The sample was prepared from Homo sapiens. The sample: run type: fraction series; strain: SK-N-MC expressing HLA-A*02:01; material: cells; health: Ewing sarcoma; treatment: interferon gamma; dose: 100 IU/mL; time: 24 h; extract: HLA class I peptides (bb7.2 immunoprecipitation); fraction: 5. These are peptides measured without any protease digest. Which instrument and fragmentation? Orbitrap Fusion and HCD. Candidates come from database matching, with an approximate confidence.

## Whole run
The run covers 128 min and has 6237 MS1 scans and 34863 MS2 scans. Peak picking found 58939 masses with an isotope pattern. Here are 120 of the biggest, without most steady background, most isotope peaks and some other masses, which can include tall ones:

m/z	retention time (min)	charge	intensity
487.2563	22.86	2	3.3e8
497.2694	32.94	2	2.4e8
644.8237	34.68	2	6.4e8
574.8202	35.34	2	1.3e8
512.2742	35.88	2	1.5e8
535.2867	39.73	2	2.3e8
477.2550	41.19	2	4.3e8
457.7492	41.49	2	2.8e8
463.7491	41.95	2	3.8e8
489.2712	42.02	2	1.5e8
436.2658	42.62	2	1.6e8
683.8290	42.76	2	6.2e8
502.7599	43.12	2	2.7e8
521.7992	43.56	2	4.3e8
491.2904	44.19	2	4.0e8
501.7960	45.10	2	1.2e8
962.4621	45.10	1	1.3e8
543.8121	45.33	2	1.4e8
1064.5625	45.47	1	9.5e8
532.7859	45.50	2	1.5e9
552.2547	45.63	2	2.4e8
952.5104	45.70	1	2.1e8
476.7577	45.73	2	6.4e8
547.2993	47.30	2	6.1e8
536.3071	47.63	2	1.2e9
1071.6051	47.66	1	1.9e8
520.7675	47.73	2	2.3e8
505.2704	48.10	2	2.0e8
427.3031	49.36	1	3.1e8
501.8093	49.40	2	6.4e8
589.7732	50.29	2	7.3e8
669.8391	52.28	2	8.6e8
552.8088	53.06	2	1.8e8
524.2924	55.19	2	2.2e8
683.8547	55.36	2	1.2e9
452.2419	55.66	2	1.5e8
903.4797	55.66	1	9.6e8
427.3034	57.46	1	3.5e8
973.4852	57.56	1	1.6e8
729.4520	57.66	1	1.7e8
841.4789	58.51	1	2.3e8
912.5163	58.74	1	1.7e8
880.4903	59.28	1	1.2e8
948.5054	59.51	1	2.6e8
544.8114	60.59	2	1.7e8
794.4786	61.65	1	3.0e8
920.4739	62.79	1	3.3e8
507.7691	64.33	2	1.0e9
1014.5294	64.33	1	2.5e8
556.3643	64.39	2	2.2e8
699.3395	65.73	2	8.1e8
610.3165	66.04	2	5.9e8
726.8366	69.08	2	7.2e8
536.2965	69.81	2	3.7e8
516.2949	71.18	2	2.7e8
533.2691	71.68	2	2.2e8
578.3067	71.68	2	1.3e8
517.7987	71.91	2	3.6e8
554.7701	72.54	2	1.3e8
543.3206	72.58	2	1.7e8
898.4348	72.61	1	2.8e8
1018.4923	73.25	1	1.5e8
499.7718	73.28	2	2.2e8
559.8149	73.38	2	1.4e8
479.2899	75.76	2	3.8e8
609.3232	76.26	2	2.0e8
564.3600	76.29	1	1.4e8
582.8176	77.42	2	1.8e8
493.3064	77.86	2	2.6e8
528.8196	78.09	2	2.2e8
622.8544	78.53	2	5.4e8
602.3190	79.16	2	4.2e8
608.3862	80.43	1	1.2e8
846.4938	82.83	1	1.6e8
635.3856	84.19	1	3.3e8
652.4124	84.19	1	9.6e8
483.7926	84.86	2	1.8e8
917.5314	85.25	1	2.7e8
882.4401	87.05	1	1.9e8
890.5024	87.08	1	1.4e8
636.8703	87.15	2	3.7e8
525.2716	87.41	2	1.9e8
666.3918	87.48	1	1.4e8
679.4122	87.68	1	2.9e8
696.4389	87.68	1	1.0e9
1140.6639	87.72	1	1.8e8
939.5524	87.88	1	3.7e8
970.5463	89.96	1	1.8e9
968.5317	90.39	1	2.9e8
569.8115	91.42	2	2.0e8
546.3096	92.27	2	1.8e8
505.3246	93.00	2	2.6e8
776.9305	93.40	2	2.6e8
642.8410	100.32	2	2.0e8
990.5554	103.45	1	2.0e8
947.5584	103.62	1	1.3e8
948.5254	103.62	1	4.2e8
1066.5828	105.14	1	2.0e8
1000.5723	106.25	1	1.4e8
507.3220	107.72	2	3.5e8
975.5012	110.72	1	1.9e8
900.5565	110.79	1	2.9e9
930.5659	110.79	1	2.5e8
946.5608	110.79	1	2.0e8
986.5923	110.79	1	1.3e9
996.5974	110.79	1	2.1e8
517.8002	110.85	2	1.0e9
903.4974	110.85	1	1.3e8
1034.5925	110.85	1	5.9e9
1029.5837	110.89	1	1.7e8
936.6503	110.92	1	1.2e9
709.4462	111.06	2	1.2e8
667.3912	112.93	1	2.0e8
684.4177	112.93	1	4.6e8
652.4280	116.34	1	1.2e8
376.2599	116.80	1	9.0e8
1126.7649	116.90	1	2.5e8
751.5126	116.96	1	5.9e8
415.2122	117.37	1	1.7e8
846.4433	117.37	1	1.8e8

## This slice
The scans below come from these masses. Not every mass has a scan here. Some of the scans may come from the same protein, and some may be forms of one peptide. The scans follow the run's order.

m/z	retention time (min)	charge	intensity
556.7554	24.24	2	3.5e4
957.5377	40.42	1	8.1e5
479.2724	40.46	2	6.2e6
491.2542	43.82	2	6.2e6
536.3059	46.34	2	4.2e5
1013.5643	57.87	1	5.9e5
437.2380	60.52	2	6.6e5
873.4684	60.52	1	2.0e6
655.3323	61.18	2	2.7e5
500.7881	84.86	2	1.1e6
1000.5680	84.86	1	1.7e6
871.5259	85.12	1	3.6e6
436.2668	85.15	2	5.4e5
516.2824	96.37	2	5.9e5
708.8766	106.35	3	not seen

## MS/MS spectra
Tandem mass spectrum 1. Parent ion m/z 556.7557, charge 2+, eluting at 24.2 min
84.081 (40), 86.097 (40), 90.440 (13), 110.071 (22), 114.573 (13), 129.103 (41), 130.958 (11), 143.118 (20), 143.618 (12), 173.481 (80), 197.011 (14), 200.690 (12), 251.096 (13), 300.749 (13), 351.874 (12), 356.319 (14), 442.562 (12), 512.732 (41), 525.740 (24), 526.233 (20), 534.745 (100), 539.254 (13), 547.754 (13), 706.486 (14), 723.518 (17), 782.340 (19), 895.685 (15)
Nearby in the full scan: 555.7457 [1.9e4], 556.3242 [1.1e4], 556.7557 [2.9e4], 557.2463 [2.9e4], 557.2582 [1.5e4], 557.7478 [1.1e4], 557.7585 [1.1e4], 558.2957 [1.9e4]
Peptide matches: no peptide assigned

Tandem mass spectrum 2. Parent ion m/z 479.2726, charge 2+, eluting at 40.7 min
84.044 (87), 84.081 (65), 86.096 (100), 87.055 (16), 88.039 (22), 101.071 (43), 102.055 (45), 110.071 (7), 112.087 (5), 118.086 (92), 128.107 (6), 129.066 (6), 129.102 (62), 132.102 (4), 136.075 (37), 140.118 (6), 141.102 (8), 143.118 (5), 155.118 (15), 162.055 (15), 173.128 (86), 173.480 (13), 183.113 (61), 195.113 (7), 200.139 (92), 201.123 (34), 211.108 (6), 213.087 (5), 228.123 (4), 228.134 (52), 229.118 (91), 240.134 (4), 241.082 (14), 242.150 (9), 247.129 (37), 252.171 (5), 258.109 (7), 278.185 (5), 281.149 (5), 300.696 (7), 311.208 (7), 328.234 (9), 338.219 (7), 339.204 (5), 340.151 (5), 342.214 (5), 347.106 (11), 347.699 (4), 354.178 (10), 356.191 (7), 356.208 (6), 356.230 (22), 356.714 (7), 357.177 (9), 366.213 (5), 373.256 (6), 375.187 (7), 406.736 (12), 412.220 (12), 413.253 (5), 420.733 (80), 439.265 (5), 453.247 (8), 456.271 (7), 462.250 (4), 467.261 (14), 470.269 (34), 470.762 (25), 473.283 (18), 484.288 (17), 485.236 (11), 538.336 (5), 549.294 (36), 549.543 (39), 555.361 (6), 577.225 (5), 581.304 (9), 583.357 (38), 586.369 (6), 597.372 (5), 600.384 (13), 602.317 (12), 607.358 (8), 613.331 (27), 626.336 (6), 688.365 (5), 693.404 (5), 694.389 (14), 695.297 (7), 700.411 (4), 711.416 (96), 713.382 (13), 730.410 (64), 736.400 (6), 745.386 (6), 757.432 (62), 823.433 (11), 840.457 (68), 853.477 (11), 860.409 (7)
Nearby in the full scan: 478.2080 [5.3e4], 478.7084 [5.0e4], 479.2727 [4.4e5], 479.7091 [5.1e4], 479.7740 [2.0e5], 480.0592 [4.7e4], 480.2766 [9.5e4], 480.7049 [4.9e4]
Peptide matches:
#1 NLKGGLQEV: 0.99
Peak labels: 84.044 -> immonium E-H2O, 84.081 -> immonium K-NH3, 86.096 -> immonium L/I, 87.055 -> a1, 101.071 -> immonium Q, 102.055 -> immonium E, 118.086 -> y1, 200.139 -> a2, 211.108 -> b2-NH3, 228.134 -> b2, 229.118 -> y2-H2O, 242.150 -> int LQ, 247.129 -> y2, 258.109 -> int QE, 328.234 -> a3, 338.219 -> b3-H2O, 339.204 -> b3-NH3, 347.699 -> b7-NH3^2, 356.191 -> int GGLQ, 356.208 -> b7^2, 356.230 -> b3, 357.177 -> y3-H2O, 375.187 -> y3, 412.220 -> b8-NH3^2, 413.253 -> b4, 420.733 -> b8^2, 453.247 -> b5-NH3, 470.269 -> b5, 470.762 -> precursor-NH3^2, 555.361 -> a6, 583.357 -> b6, 602.317 -> y6, 693.404 -> b7-H2O, 694.389 -> b7-NH3, 711.416 -> b7, 713.382 -> y7-NH3, 730.410 -> y7, 823.433 -> b8-NH3, 840.457 -> b8

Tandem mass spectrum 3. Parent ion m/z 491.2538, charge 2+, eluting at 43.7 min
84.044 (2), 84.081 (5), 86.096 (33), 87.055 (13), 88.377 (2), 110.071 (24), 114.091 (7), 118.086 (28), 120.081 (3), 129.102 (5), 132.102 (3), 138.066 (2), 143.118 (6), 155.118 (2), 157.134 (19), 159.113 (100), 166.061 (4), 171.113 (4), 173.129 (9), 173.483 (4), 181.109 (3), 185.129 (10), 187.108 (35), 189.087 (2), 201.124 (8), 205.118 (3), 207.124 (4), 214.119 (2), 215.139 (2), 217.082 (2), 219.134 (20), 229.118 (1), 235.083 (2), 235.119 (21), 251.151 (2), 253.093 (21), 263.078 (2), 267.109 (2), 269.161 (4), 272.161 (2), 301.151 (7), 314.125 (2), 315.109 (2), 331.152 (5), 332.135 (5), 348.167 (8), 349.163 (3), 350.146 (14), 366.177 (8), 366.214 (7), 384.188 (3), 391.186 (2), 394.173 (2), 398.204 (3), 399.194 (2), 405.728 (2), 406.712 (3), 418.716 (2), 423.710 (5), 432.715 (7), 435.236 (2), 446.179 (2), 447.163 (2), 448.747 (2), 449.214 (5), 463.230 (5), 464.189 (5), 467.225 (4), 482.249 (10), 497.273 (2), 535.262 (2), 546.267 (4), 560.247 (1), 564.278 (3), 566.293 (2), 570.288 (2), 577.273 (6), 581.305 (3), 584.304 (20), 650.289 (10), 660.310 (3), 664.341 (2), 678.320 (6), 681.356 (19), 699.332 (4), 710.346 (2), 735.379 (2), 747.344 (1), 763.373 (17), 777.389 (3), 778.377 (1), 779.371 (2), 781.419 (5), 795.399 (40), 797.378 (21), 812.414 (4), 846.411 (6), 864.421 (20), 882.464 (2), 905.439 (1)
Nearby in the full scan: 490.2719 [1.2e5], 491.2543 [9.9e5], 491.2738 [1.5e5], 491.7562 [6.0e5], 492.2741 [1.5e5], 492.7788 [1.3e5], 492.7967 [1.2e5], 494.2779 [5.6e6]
Peptide matches:
#1 SVNPHDITV: 0.99
Peak labels: 86.096 -> immonium L/I, 87.055 -> immonium N, 110.071 -> immonium H, 118.086 -> y1, 159.113 -> a2, 187.108 -> b2, 201.124 -> y2-H2O, 207.124 -> int PH-CO, 214.119 -> int VN, 215.139 -> int IT, 219.134 -> y2, 229.118 -> int DI, 235.119 -> int PH, 253.093 -> int HD, 301.151 -> b3, 349.163 -> int NPH, 350.146 -> int PHD, 366.177 -> int HDI, 398.204 -> b4, 423.710 -> b8-H2O^2, 432.715 -> b8^2, 463.230 -> int PHDI, 464.189 -> int NPHD, 467.225 -> int HDIT, 482.249 -> precursor-H2O^2, 535.262 -> b5, 564.278 -> int PHDIT, 566.293 -> y5-H2O, 584.304 -> y5, 650.289 -> b6, 681.356 -> y6, 735.379 -> a7, 763.373 -> b7, 777.389 -> y7-H2O, 778.377 -> y7-NH3, 795.399 -> y7, 846.411 -> b8-H2O, 864.421 -> b8

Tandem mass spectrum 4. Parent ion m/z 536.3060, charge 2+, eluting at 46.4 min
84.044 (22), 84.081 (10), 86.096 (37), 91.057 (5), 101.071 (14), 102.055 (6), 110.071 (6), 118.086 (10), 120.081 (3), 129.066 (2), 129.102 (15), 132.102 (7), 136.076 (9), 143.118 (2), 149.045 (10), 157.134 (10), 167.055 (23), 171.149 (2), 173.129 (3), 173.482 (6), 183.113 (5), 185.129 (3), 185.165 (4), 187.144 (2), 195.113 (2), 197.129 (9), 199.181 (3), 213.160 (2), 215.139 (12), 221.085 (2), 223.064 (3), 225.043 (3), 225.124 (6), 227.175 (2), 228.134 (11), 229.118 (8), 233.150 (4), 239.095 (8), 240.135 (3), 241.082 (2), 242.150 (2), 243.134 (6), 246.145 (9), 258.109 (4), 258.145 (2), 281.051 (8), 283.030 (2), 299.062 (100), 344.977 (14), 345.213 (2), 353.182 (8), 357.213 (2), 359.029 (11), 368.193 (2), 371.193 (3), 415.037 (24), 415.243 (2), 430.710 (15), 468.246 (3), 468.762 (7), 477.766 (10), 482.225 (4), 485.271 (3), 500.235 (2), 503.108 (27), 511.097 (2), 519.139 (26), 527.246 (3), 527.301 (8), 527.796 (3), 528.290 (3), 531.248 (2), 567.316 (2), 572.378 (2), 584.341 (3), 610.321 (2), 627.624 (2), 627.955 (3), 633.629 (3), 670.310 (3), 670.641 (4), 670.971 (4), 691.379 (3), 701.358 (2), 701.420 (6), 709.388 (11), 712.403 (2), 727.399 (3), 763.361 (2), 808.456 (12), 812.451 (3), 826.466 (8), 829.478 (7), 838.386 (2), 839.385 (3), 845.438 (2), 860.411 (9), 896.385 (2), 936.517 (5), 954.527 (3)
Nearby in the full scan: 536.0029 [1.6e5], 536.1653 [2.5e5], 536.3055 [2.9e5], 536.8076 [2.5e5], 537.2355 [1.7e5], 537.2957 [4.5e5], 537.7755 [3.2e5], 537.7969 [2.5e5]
Peptide matches:
#1 ELQEKVVQV: 0.99
Peak labels: 84.044 -> immonium E-H2O, 84.081 -> immonium K-NH3, 86.096 -> immonium L/I, 101.071 -> immonium Q, 102.055 -> a1, 118.086 -> y1, 215.139 -> a2, 225.124 -> b2-H2O, 228.134 -> y2-H2O, 229.118 -> y2-NH3, 243.134 -> b2, 246.145 -> y2, 345.213 -> y3, 353.182 -> b3-H2O, 357.213 -> int EKV, 371.193 -> b3, 415.243 -> y7^2, 468.762 -> b8-H2O^2, 477.766 -> b8^2, 482.225 -> b4-H2O, 485.271 -> int QEKV, 500.235 -> b4, 527.301 -> precursor-H2O^2, 527.796 -> precursor-NH3^2, 572.378 -> y5, 610.321 -> b5-H2O, 701.420 -> y6, 709.388 -> b6-H2O, 727.399 -> b6, 808.456 -> b7-H2O, 812.451 -> y7-NH3, 826.466 -> b7, 829.478 -> y7, 936.517 -> b8-H2O, 954.527 -> b8

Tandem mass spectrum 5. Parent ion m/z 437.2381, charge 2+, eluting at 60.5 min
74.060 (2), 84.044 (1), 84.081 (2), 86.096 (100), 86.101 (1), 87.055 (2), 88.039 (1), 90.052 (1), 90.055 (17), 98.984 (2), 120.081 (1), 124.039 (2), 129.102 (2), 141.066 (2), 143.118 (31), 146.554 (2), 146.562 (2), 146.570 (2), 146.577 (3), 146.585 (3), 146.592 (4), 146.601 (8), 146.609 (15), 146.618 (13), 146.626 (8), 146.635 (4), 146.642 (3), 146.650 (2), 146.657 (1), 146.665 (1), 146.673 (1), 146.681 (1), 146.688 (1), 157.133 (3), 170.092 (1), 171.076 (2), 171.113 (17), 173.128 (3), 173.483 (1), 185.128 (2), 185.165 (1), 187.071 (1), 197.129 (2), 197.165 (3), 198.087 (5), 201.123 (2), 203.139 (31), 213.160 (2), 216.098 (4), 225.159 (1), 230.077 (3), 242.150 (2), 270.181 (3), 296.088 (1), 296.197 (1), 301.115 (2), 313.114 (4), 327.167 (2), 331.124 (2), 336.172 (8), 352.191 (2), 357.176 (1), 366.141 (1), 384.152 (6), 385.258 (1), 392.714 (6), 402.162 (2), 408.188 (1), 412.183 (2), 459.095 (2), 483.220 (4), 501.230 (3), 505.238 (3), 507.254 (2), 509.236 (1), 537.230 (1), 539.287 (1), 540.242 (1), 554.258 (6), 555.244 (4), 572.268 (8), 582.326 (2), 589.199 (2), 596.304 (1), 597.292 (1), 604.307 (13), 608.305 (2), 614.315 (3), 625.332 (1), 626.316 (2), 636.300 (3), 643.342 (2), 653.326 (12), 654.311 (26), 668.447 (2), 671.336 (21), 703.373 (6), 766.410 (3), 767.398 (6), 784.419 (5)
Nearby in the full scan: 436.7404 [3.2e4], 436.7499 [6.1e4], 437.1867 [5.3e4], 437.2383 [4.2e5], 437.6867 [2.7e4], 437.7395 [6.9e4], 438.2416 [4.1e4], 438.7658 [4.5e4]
Peptide matches:
#1 GLADNTVIA: 0.99
Peak labels: 74.060 -> immonium T, 86.096 -> immonium L/I, 87.055 -> immonium N, 88.039 -> immonium D, 90.055 -> y1, 143.118 -> a2, 171.113 -> b2, 173.128 -> int TV-CO, 185.128 -> y2-H2O, 185.165 -> int VI-CO, 187.071 -> int AD, 198.087 -> int NT-H2O, 201.123 -> int TV, 203.139 -> y2, 213.160 -> int VI, 216.098 -> int NT, 230.077 -> int DN, 242.150 -> b3, 301.115 -> int ADN, 313.114 -> int DNT-H2O, 331.124 -> int DNT, 357.176 -> b4, 402.162 -> int ADNT, 554.258 -> b6-H2O, 555.244 -> b6-NH3, 572.268 -> b6, 614.315 -> y6-H2O, 643.342 -> a7, 653.326 -> b7-H2O, 654.311 -> b7-NH3, 671.336 -> b7, 766.410 -> b8-H2O, 767.398 -> b8-NH3, 784.419 -> b8

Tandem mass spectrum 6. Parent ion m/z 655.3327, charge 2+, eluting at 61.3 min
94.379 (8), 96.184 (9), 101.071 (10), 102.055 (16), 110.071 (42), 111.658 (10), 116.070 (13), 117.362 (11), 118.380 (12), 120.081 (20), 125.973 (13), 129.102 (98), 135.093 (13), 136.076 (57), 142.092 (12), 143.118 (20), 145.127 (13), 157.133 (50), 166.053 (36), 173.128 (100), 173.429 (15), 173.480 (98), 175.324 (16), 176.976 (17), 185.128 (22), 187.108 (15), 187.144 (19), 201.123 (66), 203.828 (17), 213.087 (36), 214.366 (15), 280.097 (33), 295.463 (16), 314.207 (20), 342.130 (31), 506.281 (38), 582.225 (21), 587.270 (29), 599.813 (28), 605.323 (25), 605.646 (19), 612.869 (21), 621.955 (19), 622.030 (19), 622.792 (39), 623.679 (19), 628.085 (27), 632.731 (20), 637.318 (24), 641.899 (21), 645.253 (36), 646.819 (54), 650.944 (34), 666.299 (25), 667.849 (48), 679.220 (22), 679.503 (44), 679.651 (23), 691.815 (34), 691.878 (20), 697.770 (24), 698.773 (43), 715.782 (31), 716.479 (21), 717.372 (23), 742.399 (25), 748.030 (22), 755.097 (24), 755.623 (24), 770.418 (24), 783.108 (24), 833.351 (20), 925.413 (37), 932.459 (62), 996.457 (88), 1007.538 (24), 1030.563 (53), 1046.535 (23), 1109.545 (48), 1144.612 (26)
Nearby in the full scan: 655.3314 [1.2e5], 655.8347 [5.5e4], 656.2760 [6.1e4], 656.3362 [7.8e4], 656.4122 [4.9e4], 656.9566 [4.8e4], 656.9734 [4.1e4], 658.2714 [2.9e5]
Peptide matches:
#1 SLIANDRFINM(ox): 0.99
Peak labels: 102.055 -> y1-CH4SO, 120.081 -> immonium F, 166.053 -> y1, 173.128 -> a2, 201.123 -> b2, 280.097 -> y2, 314.207 -> b3, 646.819 -> precursor-NH3^2, 770.418 -> b7, 925.413 -> y7, 932.459 -> y8-CH4SO, 996.457 -> y8, 1030.563 -> b9, 1109.545 -> y9, 1144.612 -> b10

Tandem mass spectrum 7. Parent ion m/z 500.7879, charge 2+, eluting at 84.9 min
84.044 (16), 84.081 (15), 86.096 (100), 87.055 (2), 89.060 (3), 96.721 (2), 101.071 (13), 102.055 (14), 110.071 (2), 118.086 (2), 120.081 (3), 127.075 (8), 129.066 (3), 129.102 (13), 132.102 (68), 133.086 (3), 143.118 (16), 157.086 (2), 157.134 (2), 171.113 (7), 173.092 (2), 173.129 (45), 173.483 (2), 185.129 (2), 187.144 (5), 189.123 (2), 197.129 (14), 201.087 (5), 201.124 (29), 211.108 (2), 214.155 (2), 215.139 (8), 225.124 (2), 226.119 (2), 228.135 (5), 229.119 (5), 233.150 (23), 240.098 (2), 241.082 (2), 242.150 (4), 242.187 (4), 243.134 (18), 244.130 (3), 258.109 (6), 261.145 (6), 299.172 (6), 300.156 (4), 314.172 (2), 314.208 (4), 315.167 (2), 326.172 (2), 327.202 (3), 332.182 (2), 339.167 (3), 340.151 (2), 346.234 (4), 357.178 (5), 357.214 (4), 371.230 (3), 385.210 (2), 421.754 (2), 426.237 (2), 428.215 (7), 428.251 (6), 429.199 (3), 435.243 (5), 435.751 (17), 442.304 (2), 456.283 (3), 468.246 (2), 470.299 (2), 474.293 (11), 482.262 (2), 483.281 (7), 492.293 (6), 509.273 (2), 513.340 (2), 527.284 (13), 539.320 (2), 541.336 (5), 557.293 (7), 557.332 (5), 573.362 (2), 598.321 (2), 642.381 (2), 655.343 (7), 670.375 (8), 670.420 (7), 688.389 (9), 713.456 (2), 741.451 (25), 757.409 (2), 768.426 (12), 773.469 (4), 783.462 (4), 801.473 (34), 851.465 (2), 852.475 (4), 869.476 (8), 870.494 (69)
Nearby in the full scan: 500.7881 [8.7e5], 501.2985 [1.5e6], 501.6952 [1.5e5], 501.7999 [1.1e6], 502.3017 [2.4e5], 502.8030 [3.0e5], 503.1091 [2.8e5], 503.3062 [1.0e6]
Peptide matches:
#1 GLQEVQITL: 0.98
Peak labels: 84.044 -> immonium E-H2O, 86.096 -> immonium L/I, 101.071 -> immonium Q, 102.055 -> immonium E, 132.102 -> y1, 143.118 -> a2, 171.113 -> b2, 215.139 -> y2-H2O, 233.150 -> y2, 299.172 -> b3, 339.167 -> int QEV-H2O, 346.234 -> y3, 357.178 -> int QEV, 428.215 -> b4, 456.283 -> y4-H2O, 474.293 -> y4, 509.273 -> b5-H2O, 527.284 -> b5, 573.362 -> y5, 655.343 -> b6, 768.426 -> b7, 851.465 -> b8-H2O, 869.476 -> b8
Further peaks fit a co-eluting peptide: SLLKDLAEI, 2+, precursor 501.30. Ions: 201.124 -> b2, 261.145 -> y2, 314.208 -> b3, 332.182 -> y3, 442.304 -> b4, 557.332 -> b5, 670.420 -> b6, 688.389 -> y6, 741.451 -> b7, 801.473 -> y7, 870.494 -> b8

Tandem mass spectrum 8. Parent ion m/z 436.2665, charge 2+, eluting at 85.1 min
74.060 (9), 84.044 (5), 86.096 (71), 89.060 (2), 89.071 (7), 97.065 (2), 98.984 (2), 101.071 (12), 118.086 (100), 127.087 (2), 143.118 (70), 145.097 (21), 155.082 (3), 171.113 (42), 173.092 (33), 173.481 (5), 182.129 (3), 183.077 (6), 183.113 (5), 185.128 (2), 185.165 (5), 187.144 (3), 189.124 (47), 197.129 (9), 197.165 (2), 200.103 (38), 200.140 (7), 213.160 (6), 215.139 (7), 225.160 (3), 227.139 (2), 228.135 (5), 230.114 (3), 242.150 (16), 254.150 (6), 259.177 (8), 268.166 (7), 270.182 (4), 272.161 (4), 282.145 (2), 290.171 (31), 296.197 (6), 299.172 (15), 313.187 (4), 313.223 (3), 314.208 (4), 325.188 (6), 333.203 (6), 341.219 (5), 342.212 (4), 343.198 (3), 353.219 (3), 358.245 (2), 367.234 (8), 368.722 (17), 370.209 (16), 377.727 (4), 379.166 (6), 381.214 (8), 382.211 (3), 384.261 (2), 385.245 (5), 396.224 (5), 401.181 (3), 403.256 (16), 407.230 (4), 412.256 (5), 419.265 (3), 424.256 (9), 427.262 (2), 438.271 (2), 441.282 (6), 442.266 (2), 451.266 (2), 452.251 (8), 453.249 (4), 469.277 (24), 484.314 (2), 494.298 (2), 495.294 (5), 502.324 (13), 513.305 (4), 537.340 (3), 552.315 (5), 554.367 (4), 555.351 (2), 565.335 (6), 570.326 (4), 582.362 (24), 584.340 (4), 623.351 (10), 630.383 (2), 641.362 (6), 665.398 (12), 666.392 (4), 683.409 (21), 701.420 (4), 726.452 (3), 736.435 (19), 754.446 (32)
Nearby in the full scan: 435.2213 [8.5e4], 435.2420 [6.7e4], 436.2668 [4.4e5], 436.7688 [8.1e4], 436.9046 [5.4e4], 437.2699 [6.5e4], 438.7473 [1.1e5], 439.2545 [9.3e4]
Peptide matches:
#1 GLAQVITAV: 0.99
Peak labels: 74.060 -> immonium T, 84.044 -> immonium Q-NH3, 86.096 -> immonium L/I, 101.071 -> immonium Q, 118.086 -> y1, 143.118 -> a2, 145.097 -> int TA-CO, 155.082 -> int TA-H2O, 171.113 -> b2, 173.092 -> int TA, 185.128 -> int LA, 185.165 -> int VI-CO, 187.144 -> int IT-CO, 189.124 -> y2, 197.129 -> int IT-H2O, 200.103 -> int AQ, 200.140 -> int QV-CO, 213.160 -> int VI, 215.139 -> int IT, 228.135 -> int QV, 242.150 -> b3, 272.161 -> y3-H2O, 290.171 -> y3, 296.197 -> int VIT-H2O, 299.172 -> int AQV, 313.187 -> int LAQ, 314.208 -> int VIT, 341.219 -> int QVI, 342.212 -> a4, 370.209 -> b4, 385.245 -> y4-H2O, 403.256 -> y4, 412.256 -> int LAQV, 427.262 -> precursor-H2O^2, 441.282 -> a5, 442.266 -> int QVIT, 451.266 -> b5-H2O, 452.251 -> b5-NH3, 469.277 -> b5, 484.314 -> y5-H2O, 502.324 -> y5, 554.367 -> a6, 565.335 -> b6-NH3, 582.362 -> b6, 630.383 -> y6, 665.398 -> b7-H2O, 683.409 -> b7, 701.420 -> y7, 726.452 -> a8, 736.435 -> b8-H2O, 754.446 -> b8

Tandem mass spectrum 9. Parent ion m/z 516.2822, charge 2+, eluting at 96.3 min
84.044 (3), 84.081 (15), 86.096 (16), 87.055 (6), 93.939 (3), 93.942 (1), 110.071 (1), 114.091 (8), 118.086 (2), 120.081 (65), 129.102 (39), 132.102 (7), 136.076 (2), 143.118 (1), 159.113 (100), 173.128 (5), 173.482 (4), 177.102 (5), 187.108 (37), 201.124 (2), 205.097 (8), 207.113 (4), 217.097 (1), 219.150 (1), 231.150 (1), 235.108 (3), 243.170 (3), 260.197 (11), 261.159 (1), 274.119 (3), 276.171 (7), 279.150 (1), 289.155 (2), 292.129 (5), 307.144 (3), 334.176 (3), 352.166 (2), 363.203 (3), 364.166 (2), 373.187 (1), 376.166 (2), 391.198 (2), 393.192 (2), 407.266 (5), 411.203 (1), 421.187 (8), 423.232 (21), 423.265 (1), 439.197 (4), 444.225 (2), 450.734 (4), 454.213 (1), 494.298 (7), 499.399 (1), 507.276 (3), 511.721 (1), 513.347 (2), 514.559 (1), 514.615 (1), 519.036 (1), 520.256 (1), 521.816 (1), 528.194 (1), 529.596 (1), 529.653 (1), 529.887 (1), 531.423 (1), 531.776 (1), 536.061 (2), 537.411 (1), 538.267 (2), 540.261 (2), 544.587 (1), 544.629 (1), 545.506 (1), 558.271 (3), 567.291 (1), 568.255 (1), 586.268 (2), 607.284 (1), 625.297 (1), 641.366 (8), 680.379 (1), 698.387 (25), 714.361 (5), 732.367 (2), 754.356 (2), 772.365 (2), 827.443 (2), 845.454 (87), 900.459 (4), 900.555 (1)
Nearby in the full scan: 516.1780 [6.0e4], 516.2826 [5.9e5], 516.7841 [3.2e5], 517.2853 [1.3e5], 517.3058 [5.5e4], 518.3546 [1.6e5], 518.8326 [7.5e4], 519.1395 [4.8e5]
Peptide matches:
#1 SVFGFSFKL: 0.99
Peak labels: 84.081 -> immonium K-NH3, 86.096 -> immonium L/I, 114.091 -> y1-H2O, 120.081 -> immonium F, 132.102 -> y1, 159.113 -> a2, 177.102 -> int FG-CO, 187.108 -> b2, 205.097 -> int FG, 207.113 -> int FS-CO, 217.097 -> int FS-H2O, 235.108 -> int FS, 243.170 -> y2-NH3, 260.197 -> y2, 274.119 -> int GFS-H2O, 276.171 -> int FK, 292.129 -> int GFS, 334.176 -> b3, 352.166 -> int FGF, 363.203 -> a4, 373.187 -> b4-H2O, 391.198 -> b4, 407.266 -> y3, 423.232 -> y7^2, 439.197 -> int FGFS, 450.734 -> b8^2, 494.298 -> y4, 507.276 -> precursor-H2O^2, 520.256 -> b5-H2O, 538.267 -> b5, 607.284 -> b6-H2O, 625.297 -> b6, 641.366 -> y5, 680.379 -> y6-H2O, 698.387 -> y6, 754.356 -> b7-H2O, 772.365 -> b7, 827.443 -> y7-H2O, 845.454 -> y7, 900.459 -> b8

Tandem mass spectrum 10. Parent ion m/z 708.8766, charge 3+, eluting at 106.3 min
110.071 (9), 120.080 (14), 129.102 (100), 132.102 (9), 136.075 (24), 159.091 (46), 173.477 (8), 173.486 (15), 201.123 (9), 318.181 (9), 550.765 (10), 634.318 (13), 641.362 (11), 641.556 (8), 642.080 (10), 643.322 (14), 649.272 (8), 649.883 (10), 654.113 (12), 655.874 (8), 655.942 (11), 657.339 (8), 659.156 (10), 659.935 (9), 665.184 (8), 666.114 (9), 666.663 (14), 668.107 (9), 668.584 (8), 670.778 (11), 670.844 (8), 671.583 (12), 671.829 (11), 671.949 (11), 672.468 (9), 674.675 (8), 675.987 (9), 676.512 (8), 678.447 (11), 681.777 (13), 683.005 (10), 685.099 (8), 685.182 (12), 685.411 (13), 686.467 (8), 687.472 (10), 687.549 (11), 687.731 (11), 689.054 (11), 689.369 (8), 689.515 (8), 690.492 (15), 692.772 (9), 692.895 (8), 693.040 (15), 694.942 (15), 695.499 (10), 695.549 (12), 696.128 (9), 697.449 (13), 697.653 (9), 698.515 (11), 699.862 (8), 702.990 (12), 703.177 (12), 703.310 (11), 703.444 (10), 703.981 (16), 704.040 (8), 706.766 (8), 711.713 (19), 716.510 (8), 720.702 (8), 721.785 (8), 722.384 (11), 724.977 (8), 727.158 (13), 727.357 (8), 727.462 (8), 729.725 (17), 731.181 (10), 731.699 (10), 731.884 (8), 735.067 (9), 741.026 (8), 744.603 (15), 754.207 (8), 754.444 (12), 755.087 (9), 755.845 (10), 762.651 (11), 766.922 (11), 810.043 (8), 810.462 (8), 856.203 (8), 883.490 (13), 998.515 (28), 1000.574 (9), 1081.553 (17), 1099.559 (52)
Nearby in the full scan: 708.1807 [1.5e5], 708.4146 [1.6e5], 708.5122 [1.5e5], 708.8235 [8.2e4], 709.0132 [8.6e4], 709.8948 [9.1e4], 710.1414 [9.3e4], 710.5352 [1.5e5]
Peptide matches: none found

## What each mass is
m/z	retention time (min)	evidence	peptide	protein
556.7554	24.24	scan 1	unknown	-
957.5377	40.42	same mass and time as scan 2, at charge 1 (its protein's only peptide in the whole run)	NLKGGLQEV	CNOT7 (or a close relative) (rests on one peptide)
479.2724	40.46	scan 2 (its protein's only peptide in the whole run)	NLKGGLQEV	CNOT7 (or a close relative) (rests on one peptide)
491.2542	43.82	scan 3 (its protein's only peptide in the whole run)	SVNPHDITV	PARP9 (rests on one peptide)
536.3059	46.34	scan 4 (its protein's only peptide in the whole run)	ELQEKVVQV	RCC1 (rests on one peptide)
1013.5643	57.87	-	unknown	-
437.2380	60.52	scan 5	GLADNTVIA	TARS1
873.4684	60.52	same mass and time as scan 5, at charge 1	GLADNTVIA	TARS1
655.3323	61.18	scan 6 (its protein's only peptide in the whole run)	SLIANDRFINM(ox)	XPOT (rests on one peptide)
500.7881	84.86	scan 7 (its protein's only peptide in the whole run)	GLQEVQITL	CUX2 (rests on one peptide)
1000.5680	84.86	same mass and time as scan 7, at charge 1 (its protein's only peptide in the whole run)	GLQEVQITL	CUX2 (rests on one peptide)
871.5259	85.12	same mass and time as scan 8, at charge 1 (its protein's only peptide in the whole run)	GLAQVITAV	ZHX1 (rests on one peptide)
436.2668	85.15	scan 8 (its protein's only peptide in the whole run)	GLAQVITAV	ZHX1 (rests on one peptide)
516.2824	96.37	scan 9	SVFGFSFKL	TARS1
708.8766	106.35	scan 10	unknown	-

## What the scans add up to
- Scans 5 and 9: 2 peptides of Threonine--tRNA ligase 1, cytoplasmic (TARS1, P26639). These scans cover residues 112-120 and 488-496 of its 723 residues.